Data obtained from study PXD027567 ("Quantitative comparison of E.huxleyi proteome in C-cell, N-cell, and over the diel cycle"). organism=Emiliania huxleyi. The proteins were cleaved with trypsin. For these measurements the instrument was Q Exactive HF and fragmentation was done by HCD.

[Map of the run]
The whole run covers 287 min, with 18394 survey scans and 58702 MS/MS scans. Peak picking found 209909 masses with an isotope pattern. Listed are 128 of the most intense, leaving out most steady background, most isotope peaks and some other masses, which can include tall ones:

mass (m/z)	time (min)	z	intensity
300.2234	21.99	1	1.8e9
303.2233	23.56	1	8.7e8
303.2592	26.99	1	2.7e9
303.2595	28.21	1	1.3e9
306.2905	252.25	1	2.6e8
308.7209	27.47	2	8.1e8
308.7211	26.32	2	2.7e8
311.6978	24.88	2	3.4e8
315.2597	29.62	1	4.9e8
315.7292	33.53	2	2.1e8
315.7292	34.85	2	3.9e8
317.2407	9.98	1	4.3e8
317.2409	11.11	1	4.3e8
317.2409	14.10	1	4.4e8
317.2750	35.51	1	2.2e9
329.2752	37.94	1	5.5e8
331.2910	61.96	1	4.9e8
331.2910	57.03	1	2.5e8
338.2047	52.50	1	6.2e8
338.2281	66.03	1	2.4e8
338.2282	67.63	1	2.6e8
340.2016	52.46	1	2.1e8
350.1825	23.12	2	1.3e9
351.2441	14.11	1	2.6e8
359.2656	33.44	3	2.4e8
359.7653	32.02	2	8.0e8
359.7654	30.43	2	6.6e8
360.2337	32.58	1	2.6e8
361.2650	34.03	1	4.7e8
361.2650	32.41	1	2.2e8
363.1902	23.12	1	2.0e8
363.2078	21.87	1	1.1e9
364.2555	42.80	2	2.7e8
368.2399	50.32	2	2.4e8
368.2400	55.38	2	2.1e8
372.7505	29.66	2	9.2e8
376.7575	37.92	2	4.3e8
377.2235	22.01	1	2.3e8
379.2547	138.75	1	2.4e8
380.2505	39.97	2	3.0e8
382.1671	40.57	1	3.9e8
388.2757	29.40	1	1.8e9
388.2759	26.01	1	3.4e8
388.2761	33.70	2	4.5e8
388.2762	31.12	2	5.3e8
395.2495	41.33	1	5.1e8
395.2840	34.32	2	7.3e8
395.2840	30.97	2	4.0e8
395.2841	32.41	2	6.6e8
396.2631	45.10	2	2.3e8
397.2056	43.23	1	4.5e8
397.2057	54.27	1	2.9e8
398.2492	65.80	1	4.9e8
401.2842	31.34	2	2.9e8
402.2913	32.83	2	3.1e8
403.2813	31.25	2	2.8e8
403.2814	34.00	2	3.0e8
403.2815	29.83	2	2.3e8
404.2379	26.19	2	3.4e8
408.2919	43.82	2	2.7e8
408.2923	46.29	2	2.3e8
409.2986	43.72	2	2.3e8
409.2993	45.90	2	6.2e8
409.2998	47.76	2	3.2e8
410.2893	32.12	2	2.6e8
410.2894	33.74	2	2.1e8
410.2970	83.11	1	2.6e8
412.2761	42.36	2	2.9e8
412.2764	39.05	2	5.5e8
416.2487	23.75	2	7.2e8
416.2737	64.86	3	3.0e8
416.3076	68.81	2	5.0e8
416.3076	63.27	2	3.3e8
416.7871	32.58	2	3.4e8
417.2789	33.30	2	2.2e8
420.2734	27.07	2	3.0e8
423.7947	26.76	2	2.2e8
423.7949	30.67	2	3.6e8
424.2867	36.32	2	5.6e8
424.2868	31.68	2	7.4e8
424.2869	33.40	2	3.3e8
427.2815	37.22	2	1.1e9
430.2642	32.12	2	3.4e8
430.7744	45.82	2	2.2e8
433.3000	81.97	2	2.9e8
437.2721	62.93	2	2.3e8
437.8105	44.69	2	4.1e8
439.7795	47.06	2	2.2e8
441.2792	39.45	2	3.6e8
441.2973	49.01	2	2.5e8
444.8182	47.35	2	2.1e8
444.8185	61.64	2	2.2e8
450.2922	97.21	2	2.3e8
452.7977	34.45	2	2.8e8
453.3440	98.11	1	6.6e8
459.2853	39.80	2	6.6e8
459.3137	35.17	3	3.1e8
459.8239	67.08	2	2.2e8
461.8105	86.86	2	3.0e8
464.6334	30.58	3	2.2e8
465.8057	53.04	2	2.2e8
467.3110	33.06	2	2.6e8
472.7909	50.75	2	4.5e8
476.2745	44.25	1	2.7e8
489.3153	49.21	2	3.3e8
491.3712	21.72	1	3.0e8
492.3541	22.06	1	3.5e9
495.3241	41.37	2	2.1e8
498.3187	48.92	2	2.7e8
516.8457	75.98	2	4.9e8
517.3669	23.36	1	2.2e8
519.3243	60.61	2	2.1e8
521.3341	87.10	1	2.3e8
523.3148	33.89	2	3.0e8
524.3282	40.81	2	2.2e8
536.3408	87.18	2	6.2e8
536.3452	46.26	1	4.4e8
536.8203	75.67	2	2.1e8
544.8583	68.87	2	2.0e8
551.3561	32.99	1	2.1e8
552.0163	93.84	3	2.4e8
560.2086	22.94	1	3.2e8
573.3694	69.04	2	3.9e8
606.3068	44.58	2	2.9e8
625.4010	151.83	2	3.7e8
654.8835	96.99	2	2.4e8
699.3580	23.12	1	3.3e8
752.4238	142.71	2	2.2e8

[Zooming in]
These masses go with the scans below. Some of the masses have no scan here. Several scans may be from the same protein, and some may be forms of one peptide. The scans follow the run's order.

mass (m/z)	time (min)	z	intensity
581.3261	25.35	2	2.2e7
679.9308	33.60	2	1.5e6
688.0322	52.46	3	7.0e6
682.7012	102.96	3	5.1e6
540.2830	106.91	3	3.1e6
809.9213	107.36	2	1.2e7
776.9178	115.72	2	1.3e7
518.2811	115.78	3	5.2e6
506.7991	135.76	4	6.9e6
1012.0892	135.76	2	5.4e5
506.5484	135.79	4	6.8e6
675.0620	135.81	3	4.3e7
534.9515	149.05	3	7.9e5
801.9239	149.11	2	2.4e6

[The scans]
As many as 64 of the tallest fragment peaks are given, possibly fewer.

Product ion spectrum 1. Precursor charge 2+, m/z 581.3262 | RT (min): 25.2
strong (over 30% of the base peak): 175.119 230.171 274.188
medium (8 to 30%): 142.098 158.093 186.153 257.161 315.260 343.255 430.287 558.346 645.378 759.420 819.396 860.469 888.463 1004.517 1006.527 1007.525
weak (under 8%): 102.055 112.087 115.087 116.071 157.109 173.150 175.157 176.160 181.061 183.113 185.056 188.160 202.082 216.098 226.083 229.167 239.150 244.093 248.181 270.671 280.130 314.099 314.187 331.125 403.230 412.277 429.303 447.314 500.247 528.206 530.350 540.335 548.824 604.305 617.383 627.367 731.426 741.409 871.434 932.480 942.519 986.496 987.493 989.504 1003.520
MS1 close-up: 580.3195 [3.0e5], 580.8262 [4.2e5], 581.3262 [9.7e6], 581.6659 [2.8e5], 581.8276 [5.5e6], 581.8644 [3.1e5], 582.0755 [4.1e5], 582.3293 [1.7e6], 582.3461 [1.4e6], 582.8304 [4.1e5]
Assignments:
y1 +R	175.119
y2 +V	274.188
y3 +E	403.230
y5 +SN	604.305
y7 +SQ	819.396
b1 +[TMT6plex]-I	343.255
b2 +S	430.287
b3 +Q	558.346
b4 +S	645.378
b5 +N	759.420
b6 +E	888.463
y1-H2O	157.109
y1-NH3	158.093
y2-NH3	257.161
y4-NH3	500.247
b2-H2O	412.277
b3-H2O	540.335
b4-H2O	627.367
b5-H2O	741.409
b6-NH3	871.434
a1	315.260
a3	530.350
a4	617.383
a5	731.426
a6	860.469
int(SN)	202.082
int(SQ)	216.098
int(NE-H2O)	226.083
int(NE)	244.093
int(SNE)	331.125
imm E	102.055
imm R-NH3	112.087
whole tag	230.171
Likeliest peptide: [TMT6plex]-ISQSNEVR, high, 99%
From: V-type proton ATPase subunit E (EHUX00137_LOCUS45757, A0A7S3TX83)

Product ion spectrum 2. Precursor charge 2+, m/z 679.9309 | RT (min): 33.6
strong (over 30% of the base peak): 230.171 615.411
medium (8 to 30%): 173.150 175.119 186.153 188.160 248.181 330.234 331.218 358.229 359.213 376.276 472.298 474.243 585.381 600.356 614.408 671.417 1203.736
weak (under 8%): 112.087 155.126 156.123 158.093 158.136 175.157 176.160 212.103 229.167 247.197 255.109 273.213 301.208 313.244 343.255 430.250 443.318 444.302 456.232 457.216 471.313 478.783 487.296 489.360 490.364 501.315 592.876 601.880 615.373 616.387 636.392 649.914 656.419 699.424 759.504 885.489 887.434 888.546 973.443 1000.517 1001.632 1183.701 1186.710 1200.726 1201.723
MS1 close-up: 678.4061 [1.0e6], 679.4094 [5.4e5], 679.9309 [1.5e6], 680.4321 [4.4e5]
Assignments:
y1 +R	175.119
y4 +VQK[TMT6plex]	759.504
y5 +E	888.546
y6 +I	1001.632
y6 2+	501.315
b1 +[TMT6plex]-Q	358.229
b2 +I	471.313
b3 +E	600.356
b4 +V	699.424
b6 2+ +QK[TMT6plex]	592.876
y1-NH3	158.093
a1	330.234
a2	443.318
prec-NH3 2+	671.417
imm R-NH3	112.087
whole tag	230.171
Likeliest peptide: [TMT6plex]-QIEVQK[TMT6plex]R, low, 50%
From: V-type proton ATPase subunit E (EHUX00137_LOCUS45757, A0A7S3TX83), if the peptide is right

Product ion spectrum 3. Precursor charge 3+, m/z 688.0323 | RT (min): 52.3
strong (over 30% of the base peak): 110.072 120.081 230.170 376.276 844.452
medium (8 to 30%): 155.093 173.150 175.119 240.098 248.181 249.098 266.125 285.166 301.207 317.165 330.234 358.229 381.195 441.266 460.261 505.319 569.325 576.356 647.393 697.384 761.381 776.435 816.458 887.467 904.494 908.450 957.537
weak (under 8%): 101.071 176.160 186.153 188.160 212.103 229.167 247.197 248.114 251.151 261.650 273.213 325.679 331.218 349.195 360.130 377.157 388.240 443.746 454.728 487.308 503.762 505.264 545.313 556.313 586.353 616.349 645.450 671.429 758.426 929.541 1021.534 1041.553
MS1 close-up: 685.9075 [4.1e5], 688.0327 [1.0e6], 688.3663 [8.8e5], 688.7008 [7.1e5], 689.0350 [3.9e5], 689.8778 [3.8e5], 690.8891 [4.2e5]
Assignments:
y1 +K[TMT6plex]	376.276
y2 +E	505.319
y3 +A	576.356
y4 +A	647.393
y5 +E	776.435
y6 +Q	904.494
y7 +H	1041.553
b1 +[TMT6plex]-Q	358.229
b2 +M[Oxidation]	505.264
b4 +QQ	761.381
b5 +F	908.450
b6 +I	1021.534
y2-H2O	487.308
y5-H2O	758.426
y6-NH3	887.467
y6-H2O 2+	443.746
b2-CH4SO	441.266
b3-CH4SO	569.325
b4-CH4SO	697.384
b5-CH4SO	844.452
b6-CH4SO	957.537
a1	330.234
int(IH)	251.151
int(HQ)	266.125
imm Q	101.071
imm H	110.072
imm F	120.081
whole tag	230.170
Likeliest peptide: [TMT6plex]-QM[Oxidation]QQFIHQEAAEK[TMT6plex], high, 99%
From: V-type proton ATPase subunit E (EHUX00137_LOCUS45757, A0A7S3TX83)

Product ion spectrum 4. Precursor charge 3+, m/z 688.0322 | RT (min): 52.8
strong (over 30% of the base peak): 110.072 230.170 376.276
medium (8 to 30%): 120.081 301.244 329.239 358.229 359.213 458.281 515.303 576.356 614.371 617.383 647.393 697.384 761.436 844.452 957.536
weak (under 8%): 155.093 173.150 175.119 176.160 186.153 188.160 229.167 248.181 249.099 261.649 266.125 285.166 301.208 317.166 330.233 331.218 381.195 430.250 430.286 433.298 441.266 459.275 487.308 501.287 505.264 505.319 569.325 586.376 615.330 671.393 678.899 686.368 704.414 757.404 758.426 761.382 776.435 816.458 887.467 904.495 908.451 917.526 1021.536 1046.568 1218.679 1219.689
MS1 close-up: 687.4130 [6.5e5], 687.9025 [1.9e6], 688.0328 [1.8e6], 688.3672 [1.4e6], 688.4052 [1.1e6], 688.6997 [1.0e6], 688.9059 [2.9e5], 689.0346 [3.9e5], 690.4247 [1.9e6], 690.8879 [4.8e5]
The same precursor as scan 3. The peaks in common include that scan's b5, b6, y1, y2, y3, y4, y5 and y6.
Assignments:
y1 +K[TMT6plex]	376.276
y2 +E	505.319
y3 +A	576.356
y4 +A	647.393
y5 +E	776.435
y6 +Q	904.495
b1 +[TMT6plex]-Q	358.229
b2 +M[Oxidation]	505.264
b4 +QQ	761.382
b5 +F	908.451
b6 +I	1021.536
y2-H2O	487.308
y5-H2O	758.426
y6-NH3	887.467
b2-CH4SO	441.266
b3-CH4SO	569.325
b4-CH4SO	697.384
b5-CH4SO	844.452
b6-CH4SO	957.536
a1	330.233
imm H	110.072
imm F	120.081
whole tag	230.170
Likeliest peptide: [TMT6plex]-QM[Oxidation]QQFIHQEAAEK[TMT6plex], high, 99%
From: V-type proton ATPase subunit E (EHUX00137_LOCUS45757, A0A7S3TX83)
Probable co-eluting peptide: [TMT6plex]-VEGVGSPSGK[TMT6plex]/2 at m/z 687.90, with y2 433.298, b2 458.281, b3 515.303, b4 614.371, y4 617.383, b5 671.393, y5 704.414, y6 761.436, y8 917.526, y9 1046.568

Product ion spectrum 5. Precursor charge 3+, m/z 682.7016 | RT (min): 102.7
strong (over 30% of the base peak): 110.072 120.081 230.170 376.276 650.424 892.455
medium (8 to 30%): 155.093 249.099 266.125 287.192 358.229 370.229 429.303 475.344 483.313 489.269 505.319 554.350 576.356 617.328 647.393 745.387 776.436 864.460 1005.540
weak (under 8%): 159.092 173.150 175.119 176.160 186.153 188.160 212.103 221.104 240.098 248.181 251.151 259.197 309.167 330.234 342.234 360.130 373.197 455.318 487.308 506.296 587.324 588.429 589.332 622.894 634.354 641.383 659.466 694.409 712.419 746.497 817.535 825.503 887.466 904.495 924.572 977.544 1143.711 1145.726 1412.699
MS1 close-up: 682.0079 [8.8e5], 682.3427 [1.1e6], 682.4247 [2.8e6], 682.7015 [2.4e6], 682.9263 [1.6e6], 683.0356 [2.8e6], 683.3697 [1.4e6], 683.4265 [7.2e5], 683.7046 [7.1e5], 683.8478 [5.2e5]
Against scan 4, the neutral mass is about 15.99 Da lighter. Shared peaks include that scan's b1, y1, y2, y3, y4, y5 and y6. Moved by the same mass: that scan's b2 to 489.269, b4 to 745.387, b5 to 892.455, b6 to 1005.540.
Assignments:
y1 +K[TMT6plex]	376.276
y2 +E	505.319
y3 +A	576.356
y4 +A	647.393
y5 +E	776.436
y6 +Q	904.495
b1 +[TMT6plex]-Q	358.229
b2 +M	489.269
b3 +Q	617.328
b4 +Q	745.387
b5 +F	892.455
b6 +I	1005.540
y2-H2O	487.308
y6-NH3	887.466
a1	330.234
a3	589.332
a5	864.460
a6	977.544
int(IH)	251.151
int(HQ)	266.125
imm H	110.072
imm F	120.081
whole tag	230.170
Likeliest peptide: [TMT6plex]-QMQQFIHQEAAEK[TMT6plex], high, 99%
From: V-type proton ATPase subunit E (EHUX00137_LOCUS45757, A0A7S3TX83)

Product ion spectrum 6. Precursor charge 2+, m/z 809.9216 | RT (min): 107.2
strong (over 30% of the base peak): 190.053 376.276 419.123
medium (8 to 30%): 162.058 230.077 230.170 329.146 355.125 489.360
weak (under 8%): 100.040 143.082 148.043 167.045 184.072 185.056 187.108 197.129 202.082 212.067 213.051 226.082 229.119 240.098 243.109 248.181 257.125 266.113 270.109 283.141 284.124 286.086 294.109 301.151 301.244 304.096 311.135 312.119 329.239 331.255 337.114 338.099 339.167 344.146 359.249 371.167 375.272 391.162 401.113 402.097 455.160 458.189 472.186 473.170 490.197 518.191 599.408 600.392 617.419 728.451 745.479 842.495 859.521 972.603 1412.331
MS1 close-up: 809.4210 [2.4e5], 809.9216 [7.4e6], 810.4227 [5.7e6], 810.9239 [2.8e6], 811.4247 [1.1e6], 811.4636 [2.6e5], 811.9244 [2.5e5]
Assignments:
y1 +K[TMT6plex]	376.276
y2 +I	489.360
y3 +Q	617.419
y4 +Q	745.479
y5 +N	859.521
y6 +I	972.603
b1 +[Acetyl]-M[Oxidation]	190.053
b2 +N	304.096
b3 +D	419.123
b4 +V	518.191
y1-NH3	359.249
y3-H2O	599.408
y3-NH3	600.392
y4-NH3	728.451
y5-NH3	842.495
b2-CH4SO	240.098
b2-H2O	286.086
b3-CH4SO	355.125
b3-H2O	401.113
b3-NH3	402.097
a1	162.058
a4	490.197
int(ND-CO)	202.082
int(VE)	229.119
int(ND)	230.077
int(NQ)	243.109
int(QQ)	257.125
int(NDV)	329.146
int(DVE)	344.146
int(NQQ)	371.167
int(NDVE)	458.189
whole tag	230.170
Likeliest peptide: [Acetyl]-M[Oxidation]NDVEINQQIK[TMT6plex], high, 99%
From: V-type proton ATPase subunit E (EHUX00137_LOCUS45757, A0A7S3TX83)

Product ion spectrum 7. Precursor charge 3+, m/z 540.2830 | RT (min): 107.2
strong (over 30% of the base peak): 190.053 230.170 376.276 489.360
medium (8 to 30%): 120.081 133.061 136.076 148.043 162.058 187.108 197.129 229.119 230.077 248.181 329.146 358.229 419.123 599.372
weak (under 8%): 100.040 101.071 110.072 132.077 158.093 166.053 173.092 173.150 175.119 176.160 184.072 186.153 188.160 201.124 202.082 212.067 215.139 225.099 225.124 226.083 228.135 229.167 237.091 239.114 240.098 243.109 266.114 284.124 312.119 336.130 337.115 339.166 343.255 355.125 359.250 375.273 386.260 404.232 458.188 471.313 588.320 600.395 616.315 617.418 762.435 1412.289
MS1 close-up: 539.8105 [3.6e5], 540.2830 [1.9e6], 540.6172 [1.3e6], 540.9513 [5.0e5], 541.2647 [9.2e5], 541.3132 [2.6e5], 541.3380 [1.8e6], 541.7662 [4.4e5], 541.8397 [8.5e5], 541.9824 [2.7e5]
Same neutral mass as scan 6, in a different charge state and at about the same time. Shared peaks include scan 6's b1, b3, y1, y2 and y3.
Assignments:
y1 +K[TMT6plex]	376.276
y2 +I	489.360
y3 +Q	617.418
b1 +[Acetyl]-M[Oxidation]	190.053
b3 +ND	419.123
y1-NH3	359.250
y3-NH3	600.395
b2-CH4SO	240.098
b3-CH4SO	355.125
a1	162.058
int(NDV)	329.146
int(NDVE)	458.188
imm Q	101.071
whole tag	230.170
Likeliest peptide: [Acetyl]-M[Oxidation]NDVEINQQIK[TMT6plex], high, 99%
From: V-type proton ATPase subunit E (EHUX00137_LOCUS45757, A0A7S3TX83)

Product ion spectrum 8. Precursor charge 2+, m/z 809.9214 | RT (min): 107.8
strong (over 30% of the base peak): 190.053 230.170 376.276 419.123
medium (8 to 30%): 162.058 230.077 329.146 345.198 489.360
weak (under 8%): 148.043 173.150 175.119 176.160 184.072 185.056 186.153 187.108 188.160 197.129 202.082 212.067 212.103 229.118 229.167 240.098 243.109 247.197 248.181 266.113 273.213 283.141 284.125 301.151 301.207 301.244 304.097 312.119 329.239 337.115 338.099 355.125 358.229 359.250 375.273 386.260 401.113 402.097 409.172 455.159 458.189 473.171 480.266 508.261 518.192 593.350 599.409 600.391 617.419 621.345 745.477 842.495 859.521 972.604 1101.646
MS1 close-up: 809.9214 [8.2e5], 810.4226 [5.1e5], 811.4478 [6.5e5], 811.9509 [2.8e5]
Same precursor as scan 6. Recurring here: scan 6's b3, b4, y1, y2, y3, y4, y5 and y6.
Assignments:
y1 +K[TMT6plex]	376.276
y2 +I	489.360
y3 +Q	617.419
y4 +Q	745.477
y5 +N	859.521
y6 +I	972.604
y7 +E	1101.646
b1 +[Acetyl]-M[Oxidation]	190.053
b2 +N	304.097
b3 +D	419.123
b4 +V	518.192
y1-NH3	359.250
y3-H2O	599.409
y3-NH3	600.391
y5-NH3	842.495
b2-CH4SO	240.098
b3-CH4SO	355.125
b3-H2O	401.113
b3-NH3	402.097
a1	162.058
int(ND-CO)	202.082
int(VE)	229.118
int(ND)	230.077
int(NQ)	243.109
int(NDV)	329.146
int(NDVE)	458.189
whole tag	230.170
Likeliest peptide: [Acetyl]-M[Oxidation]NDVEINQQIK[TMT6plex], high, 99%
From: V-type proton ATPase subunit E (EHUX00137_LOCUS45757, A0A7S3TX83)

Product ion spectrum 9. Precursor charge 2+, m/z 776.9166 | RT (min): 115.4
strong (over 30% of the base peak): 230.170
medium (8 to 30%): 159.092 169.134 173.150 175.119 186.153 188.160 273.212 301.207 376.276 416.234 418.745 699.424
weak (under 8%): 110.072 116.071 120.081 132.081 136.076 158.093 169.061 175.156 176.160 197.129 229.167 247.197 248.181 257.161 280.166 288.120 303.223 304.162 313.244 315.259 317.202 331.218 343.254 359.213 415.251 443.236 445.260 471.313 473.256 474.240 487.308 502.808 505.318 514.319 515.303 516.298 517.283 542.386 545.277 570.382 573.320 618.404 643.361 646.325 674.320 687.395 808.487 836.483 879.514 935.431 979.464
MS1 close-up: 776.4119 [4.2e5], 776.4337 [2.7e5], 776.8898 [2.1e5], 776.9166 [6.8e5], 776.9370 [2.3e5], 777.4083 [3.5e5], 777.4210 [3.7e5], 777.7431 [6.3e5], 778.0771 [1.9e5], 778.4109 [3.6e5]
Assignments:
y1 +K[TMT6plex]	376.276
y2 +E	505.318
y3 +I	618.404
y5 +FN	879.514
b1 +[TMT6plex]-A	301.207
b2 +D	416.234
b3 +E	545.277
b4 +E	674.320
b6 +FN	935.431
y2-H2O	487.308
a1	273.212
a3	517.283
a4	646.325
imm F	120.081
whole tag	230.170
Likeliest peptide: [TMT6plex]-ADEEFNIEK[TMT6plex], high, 99%
From: V-type proton ATPase subunit E (EHUX00137_LOCUS45757, A0A7S3TX83)

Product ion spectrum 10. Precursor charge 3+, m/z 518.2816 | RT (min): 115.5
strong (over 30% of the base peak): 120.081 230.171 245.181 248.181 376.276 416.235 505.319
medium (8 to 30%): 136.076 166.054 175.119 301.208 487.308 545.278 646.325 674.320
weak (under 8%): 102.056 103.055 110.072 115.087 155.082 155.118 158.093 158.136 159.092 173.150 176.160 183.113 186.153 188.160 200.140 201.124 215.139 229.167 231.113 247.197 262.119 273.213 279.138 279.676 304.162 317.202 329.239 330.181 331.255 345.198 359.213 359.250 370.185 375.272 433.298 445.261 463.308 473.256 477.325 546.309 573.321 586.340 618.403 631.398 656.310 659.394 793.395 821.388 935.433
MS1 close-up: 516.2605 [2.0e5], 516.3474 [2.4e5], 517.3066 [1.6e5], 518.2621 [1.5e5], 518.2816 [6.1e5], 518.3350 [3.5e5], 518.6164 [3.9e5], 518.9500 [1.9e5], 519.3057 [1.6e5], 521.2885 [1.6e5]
The same neutral mass as scan 9, at another charge and at about the same time. Shared peaks include that scan's b1, b2, b3, b4, b6, y1, y2 and y3.
Assignments:
y1 +K[TMT6plex]	376.276
y2 +E	505.319
y3 +I	618.403
b1 +[TMT6plex]-A	301.208
b2 +D	416.235
b3 +E	545.278
b4 +E	674.320
b5 +F	821.388
b6 +N	935.433
y1-NH3	359.250
y2-H2O	487.308
b4-H2O	656.310
a1	273.213
a4	646.325
a5	793.395
int(FN)	262.119
imm E	102.056
imm F	120.081
whole tag	230.171
Likeliest peptide: [TMT6plex]-ADEEFNIEK[TMT6plex], high, 99%
From: V-type proton ATPase subunit E (EHUX00137_LOCUS45757, A0A7S3TX83)

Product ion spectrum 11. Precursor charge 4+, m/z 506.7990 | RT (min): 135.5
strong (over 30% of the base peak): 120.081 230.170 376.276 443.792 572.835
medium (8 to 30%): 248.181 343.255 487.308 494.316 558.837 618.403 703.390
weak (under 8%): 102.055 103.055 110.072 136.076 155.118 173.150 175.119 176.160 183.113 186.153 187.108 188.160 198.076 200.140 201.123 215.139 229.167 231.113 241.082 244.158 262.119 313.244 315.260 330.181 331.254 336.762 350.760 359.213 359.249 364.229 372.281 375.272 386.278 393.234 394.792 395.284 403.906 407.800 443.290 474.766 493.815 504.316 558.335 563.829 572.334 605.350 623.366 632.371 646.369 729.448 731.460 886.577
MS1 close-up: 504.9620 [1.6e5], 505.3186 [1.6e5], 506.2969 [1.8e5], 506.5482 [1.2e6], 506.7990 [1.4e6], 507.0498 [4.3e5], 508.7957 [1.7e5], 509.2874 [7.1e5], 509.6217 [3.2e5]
Assignments:
y1 +K[TMT6plex]	376.276
y3 +IE	618.403
b1 +[TMT6plex]-L	343.255
b2 2+ +K[TMT6plex]	350.760
b3 2+ +A	386.278
b4 +D	886.577
b4 2+	443.792
b6 2+ +EE	572.835
b7 2+ +F	646.369
b8 2+ +N	703.390
y1-NH3	359.249
y2-H2O	487.308
y2-H2O 2+	244.158
b6-H2O 2+	563.829
a1	315.260
int(FN)	262.119
imm E	102.055
imm F	120.081
whole tag	230.170
Likeliest peptide: [TMT6plex]-LK[TMT6plex]ADEEFNIEK[TMT6plex] with an M+1 precursor, high, 99%
From: V-type proton ATPase subunit E (EHUX00137_LOCUS45757, A0A7S3TX83)

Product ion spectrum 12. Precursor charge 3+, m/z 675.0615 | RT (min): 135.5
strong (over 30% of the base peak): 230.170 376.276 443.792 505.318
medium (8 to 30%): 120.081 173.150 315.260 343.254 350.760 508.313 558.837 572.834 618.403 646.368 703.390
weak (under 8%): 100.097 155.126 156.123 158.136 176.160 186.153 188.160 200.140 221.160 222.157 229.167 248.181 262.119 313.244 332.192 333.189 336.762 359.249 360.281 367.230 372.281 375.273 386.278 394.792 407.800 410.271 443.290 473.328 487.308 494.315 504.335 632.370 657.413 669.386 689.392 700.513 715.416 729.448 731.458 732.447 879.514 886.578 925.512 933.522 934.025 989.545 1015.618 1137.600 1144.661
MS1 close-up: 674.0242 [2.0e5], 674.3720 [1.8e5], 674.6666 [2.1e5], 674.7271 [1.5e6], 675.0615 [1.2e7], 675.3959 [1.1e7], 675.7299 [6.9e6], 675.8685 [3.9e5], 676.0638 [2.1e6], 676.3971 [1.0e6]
Against scan 10, the neutral mass is about 470.34 Da heavier. The peaks in common include scan 10's y1, y2 and y3. Moved by the same mass: scan 10's b2 to 886.578 (b4 here), b3 to 1015.618 (b5 here), b4 to 1144.661 (b6 here).
Assignments:
y1 +K[TMT6plex]	376.276
y2 +E	505.318
y3 +I	618.403
y4 +N	732.447
y5 +F	879.514
y7 +EE	1137.600
b1 +[TMT6plex]-L	343.254
b2 +K[TMT6plex]	700.513
b2 2+	350.760
b3 2+ +A	386.278
b4 +D	886.578
b4 2+	443.792
b5 +E	1015.618
b5 2+	508.313
b6 +E	1144.661
b6 2+	572.834
b7 2+ +F	646.368
b8 2+ +N	703.390
y1-NH3	359.249
y2-H2O	487.308
y4-NH3	715.416
a1	315.260
prec-NH3 3+	669.386
int(FN)	262.119
imm F	120.081
whole tag	230.170
Likeliest peptide: [TMT6plex]-LK[TMT6plex]ADEEFNIEK[TMT6plex], high, 99%
From: V-type proton ATPase subunit E (EHUX00137_LOCUS45757, A0A7S3TX83)

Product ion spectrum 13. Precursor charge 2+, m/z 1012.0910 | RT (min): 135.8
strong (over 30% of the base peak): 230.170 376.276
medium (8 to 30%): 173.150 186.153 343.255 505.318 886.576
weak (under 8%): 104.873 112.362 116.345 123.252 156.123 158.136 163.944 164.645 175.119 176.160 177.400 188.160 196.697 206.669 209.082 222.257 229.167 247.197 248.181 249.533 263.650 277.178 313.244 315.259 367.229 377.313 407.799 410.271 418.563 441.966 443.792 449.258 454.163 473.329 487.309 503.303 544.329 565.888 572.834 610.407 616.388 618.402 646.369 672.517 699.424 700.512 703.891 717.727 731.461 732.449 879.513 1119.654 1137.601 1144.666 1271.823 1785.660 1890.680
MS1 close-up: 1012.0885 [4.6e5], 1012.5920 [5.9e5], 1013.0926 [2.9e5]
The same neutral mass as scan 12, at another charge and at about the same time. Recurring here: that scan's b6 2+, b7 2+, y1, y2, y3, y4, y5 and y7.
Assignments:
y1 +K[TMT6plex]	376.276
y2 +E	505.318
y3 +I	618.402
y4 +N	732.449
y5 +F	879.513
y7 +EE	1137.601
b1 +[TMT6plex]-L	343.255
b2 +K[TMT6plex]	700.512
b4 +AD	886.576
b6 +EE	1144.666
b6 2+	572.834
b7 2+ +F	646.369
y2-H2O	487.309
a1	315.259
a2	672.517
int(K[TMT6plex]AD)	544.329
whole tag	230.170
Likeliest peptide: [TMT6plex]-LK[TMT6plex]ADEEFNIEK[TMT6plex], high, 99%
From: V-type proton ATPase subunit E (EHUX00137_LOCUS45757, A0A7S3TX83)

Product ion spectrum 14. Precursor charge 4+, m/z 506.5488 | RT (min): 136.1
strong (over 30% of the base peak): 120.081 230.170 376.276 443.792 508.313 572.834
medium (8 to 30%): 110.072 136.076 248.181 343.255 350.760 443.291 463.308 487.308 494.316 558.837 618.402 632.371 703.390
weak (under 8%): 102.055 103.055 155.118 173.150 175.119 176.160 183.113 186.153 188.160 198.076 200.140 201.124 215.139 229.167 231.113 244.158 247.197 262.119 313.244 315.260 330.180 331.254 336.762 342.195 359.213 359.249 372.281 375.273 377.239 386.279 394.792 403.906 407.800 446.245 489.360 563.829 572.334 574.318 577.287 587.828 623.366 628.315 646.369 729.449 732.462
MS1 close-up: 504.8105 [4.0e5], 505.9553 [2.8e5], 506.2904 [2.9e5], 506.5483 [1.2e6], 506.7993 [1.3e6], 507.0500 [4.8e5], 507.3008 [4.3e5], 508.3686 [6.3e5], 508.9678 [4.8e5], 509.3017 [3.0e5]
The same neutral mass as scan 13, at another charge and at about the same time. Recurring here: scan 13's b1, b6 2+, b7 2+, y1 and y3.
Assignments:
y1 +K[TMT6plex]	376.276
y3 +IE	618.402
b1 +[TMT6plex]-L	343.255
b2 2+ +K[TMT6plex]	350.760
b3 2+ +A	386.279
b4 2+ +D	443.792
b5 2+ +E	508.313
b6 2+ +E	572.834
b7 2+ +F	646.369
b8 2+ +N	703.390
y1-NH3	359.249
y2-H2O	487.308
y2-H2O 2+	244.158
b6-H2O 2+	563.829
a1	315.260
int(FN)	262.119
imm E	102.055
imm F	120.081
whole tag	230.170
Likeliest peptide: [TMT6plex]-LK[TMT6plex]ADEEFNIEK[TMT6plex], high, 99%
From: V-type proton ATPase subunit E (EHUX00137_LOCUS45757, A0A7S3TX83)

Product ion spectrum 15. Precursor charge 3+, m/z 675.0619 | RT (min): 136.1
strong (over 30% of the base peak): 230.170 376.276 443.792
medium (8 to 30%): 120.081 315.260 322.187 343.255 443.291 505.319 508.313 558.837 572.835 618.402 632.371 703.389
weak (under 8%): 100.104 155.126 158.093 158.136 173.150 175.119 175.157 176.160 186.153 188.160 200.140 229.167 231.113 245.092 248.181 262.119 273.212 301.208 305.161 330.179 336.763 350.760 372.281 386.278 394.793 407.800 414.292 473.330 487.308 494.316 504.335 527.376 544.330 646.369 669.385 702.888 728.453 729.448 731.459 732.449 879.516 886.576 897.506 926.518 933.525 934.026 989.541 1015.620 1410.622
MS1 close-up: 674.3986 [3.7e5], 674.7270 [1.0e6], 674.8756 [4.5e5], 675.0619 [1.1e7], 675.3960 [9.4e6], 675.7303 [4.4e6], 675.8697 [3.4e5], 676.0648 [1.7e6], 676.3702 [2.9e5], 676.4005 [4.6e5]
Same precursor as scan 12. The peaks in common include scan 12's b6 2+, b7 2+, b8 2+, y1, y2, y3, y4 and y5.
Assignments:
y1 +K[TMT6plex]	376.276
y2 +E	505.319
y3 +I	618.402
y4 +N	732.449
y5 +F	879.516
b1 +[TMT6plex]-L	343.255
b2 2+ +K[TMT6plex]	350.760
b3 2+ +A	386.278
b4 +D	886.576
b4 2+	443.792
b5 +E	1015.620
b5 2+	508.313
b6 2+ +E	572.835
b7 2+ +F	646.369
b8 2+ +N	703.389
y2-H2O	487.308
a1	315.260
prec-NH3 3+	669.385
int(FN)	262.119
int(K[TMT6plex]AD)	544.330
imm F	120.081
whole tag	230.170
Likeliest peptide: [TMT6plex]-LK[TMT6plex]ADEEFNIEK[TMT6plex], high, 99%
From: V-type proton ATPase subunit E (EHUX00137_LOCUS45757, A0A7S3TX83)

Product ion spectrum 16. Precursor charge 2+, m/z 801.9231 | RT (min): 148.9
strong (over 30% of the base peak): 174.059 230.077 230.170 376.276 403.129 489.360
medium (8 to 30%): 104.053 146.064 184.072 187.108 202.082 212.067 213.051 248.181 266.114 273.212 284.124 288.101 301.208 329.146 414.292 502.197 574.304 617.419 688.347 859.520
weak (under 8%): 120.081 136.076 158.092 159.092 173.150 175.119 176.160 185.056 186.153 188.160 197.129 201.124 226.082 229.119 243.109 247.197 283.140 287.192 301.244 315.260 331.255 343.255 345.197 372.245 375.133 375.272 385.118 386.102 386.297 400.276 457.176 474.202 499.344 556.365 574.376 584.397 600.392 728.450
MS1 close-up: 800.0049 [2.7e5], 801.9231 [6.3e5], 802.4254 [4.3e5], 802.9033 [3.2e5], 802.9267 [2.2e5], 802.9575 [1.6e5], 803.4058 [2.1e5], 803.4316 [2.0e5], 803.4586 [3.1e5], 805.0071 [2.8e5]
Compared with scan 7, the neutral mass is about 16.00 Da lighter. Recurring here: scan 7's y1, y2 and y3. Moved by the same mass: scan 7's b1 to 174.059, b3 to 403.129.
Assignments:
y1 +K[TMT6plex]	376.276
y2 +I	489.360
y3 +Q	617.419
y5 +NQ	859.520
b1 +[Acetyl]-M	174.059
b2 +N	288.101
b3 +D	403.129
b4 +V	502.197
y3-NH3	600.392
y4-NH3	728.450
b3-H2O	385.118
b3-NH3	386.102
a1	146.064
a3	375.133
a4	474.202
int(NDV)	329.146
imm M	104.053
whole tag	230.170
Likeliest peptide: [Acetyl]-MNDVEINQQIK[TMT6plex], high, 99%
From: V-type proton ATPase subunit E (EHUX00137_LOCUS45757, A0A7S3TX83)

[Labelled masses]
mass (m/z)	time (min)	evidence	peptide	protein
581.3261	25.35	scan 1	[TMT6plex]-ISQSNEVR	V-type proton ATPase subunit E (A0A7S3TX83)
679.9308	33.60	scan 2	[TMT6plex]-QIEVQK[TMT6plex]R (only a guess)	V-type proton ATPase subunit E (A0A7S3TX83), if the peptide is right
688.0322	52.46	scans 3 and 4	[TMT6plex]-QM[Oxidation]QQFIHQEAAEK[TMT6plex]	V-type proton ATPase subunit E (A0A7S3TX83)
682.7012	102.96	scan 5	[TMT6plex]-QMQQFIHQEAAEK[TMT6plex]	V-type proton ATPase subunit E (A0A7S3TX83)
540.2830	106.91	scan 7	[Acetyl]-M[Oxidation]NDVEINQQIK[TMT6plex]	V-type proton ATPase subunit E (A0A7S3TX83)
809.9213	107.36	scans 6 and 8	[Acetyl]-M[Oxidation]NDVEINQQIK[TMT6plex]	V-type proton ATPase subunit E (A0A7S3TX83)
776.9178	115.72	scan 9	[TMT6plex]-ADEEFNIEK[TMT6plex]	V-type proton ATPase subunit E (A0A7S3TX83)
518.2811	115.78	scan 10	[TMT6plex]-ADEEFNIEK[TMT6plex]	V-type proton ATPase subunit E (A0A7S3TX83)
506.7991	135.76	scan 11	[TMT6plex]-LK[TMT6plex]ADEEFNIEK[TMT6plex] with an M+1 precursor	V-type proton ATPase subunit E (A0A7S3TX83)
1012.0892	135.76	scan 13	[TMT6plex]-LK[TMT6plex]ADEEFNIEK[TMT6plex]	V-type proton ATPase subunit E (A0A7S3TX83)
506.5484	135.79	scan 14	[TMT6plex]-LK[TMT6plex]ADEEFNIEK[TMT6plex]	V-type proton ATPase subunit E (A0A7S3TX83)
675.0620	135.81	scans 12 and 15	[TMT6plex]-LK[TMT6plex]ADEEFNIEK[TMT6plex]	V-type proton ATPase subunit E (A0A7S3TX83)
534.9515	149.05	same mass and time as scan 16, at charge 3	[Acetyl]-MNDVEINQQIK[TMT6plex]	V-type proton ATPase subunit E (A0A7S3TX83)
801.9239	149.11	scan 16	[Acetyl]-MNDVEINQQIK[TMT6plex]	V-type proton ATPase subunit E (A0A7S3TX83)

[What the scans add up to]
- Scans 1, 3, 4, 5, 6, 7, 8, 9, 10, 11, 12, 13, 14, 15 and 16: 5 peptides of V-type proton ATPase subunit E (EHUX00137_LOCUS45757, A0A7S3TX83). These scans cover residues 21-44, 50-60 and 88-95 of its 240 residues. Scan 2 may belong here too.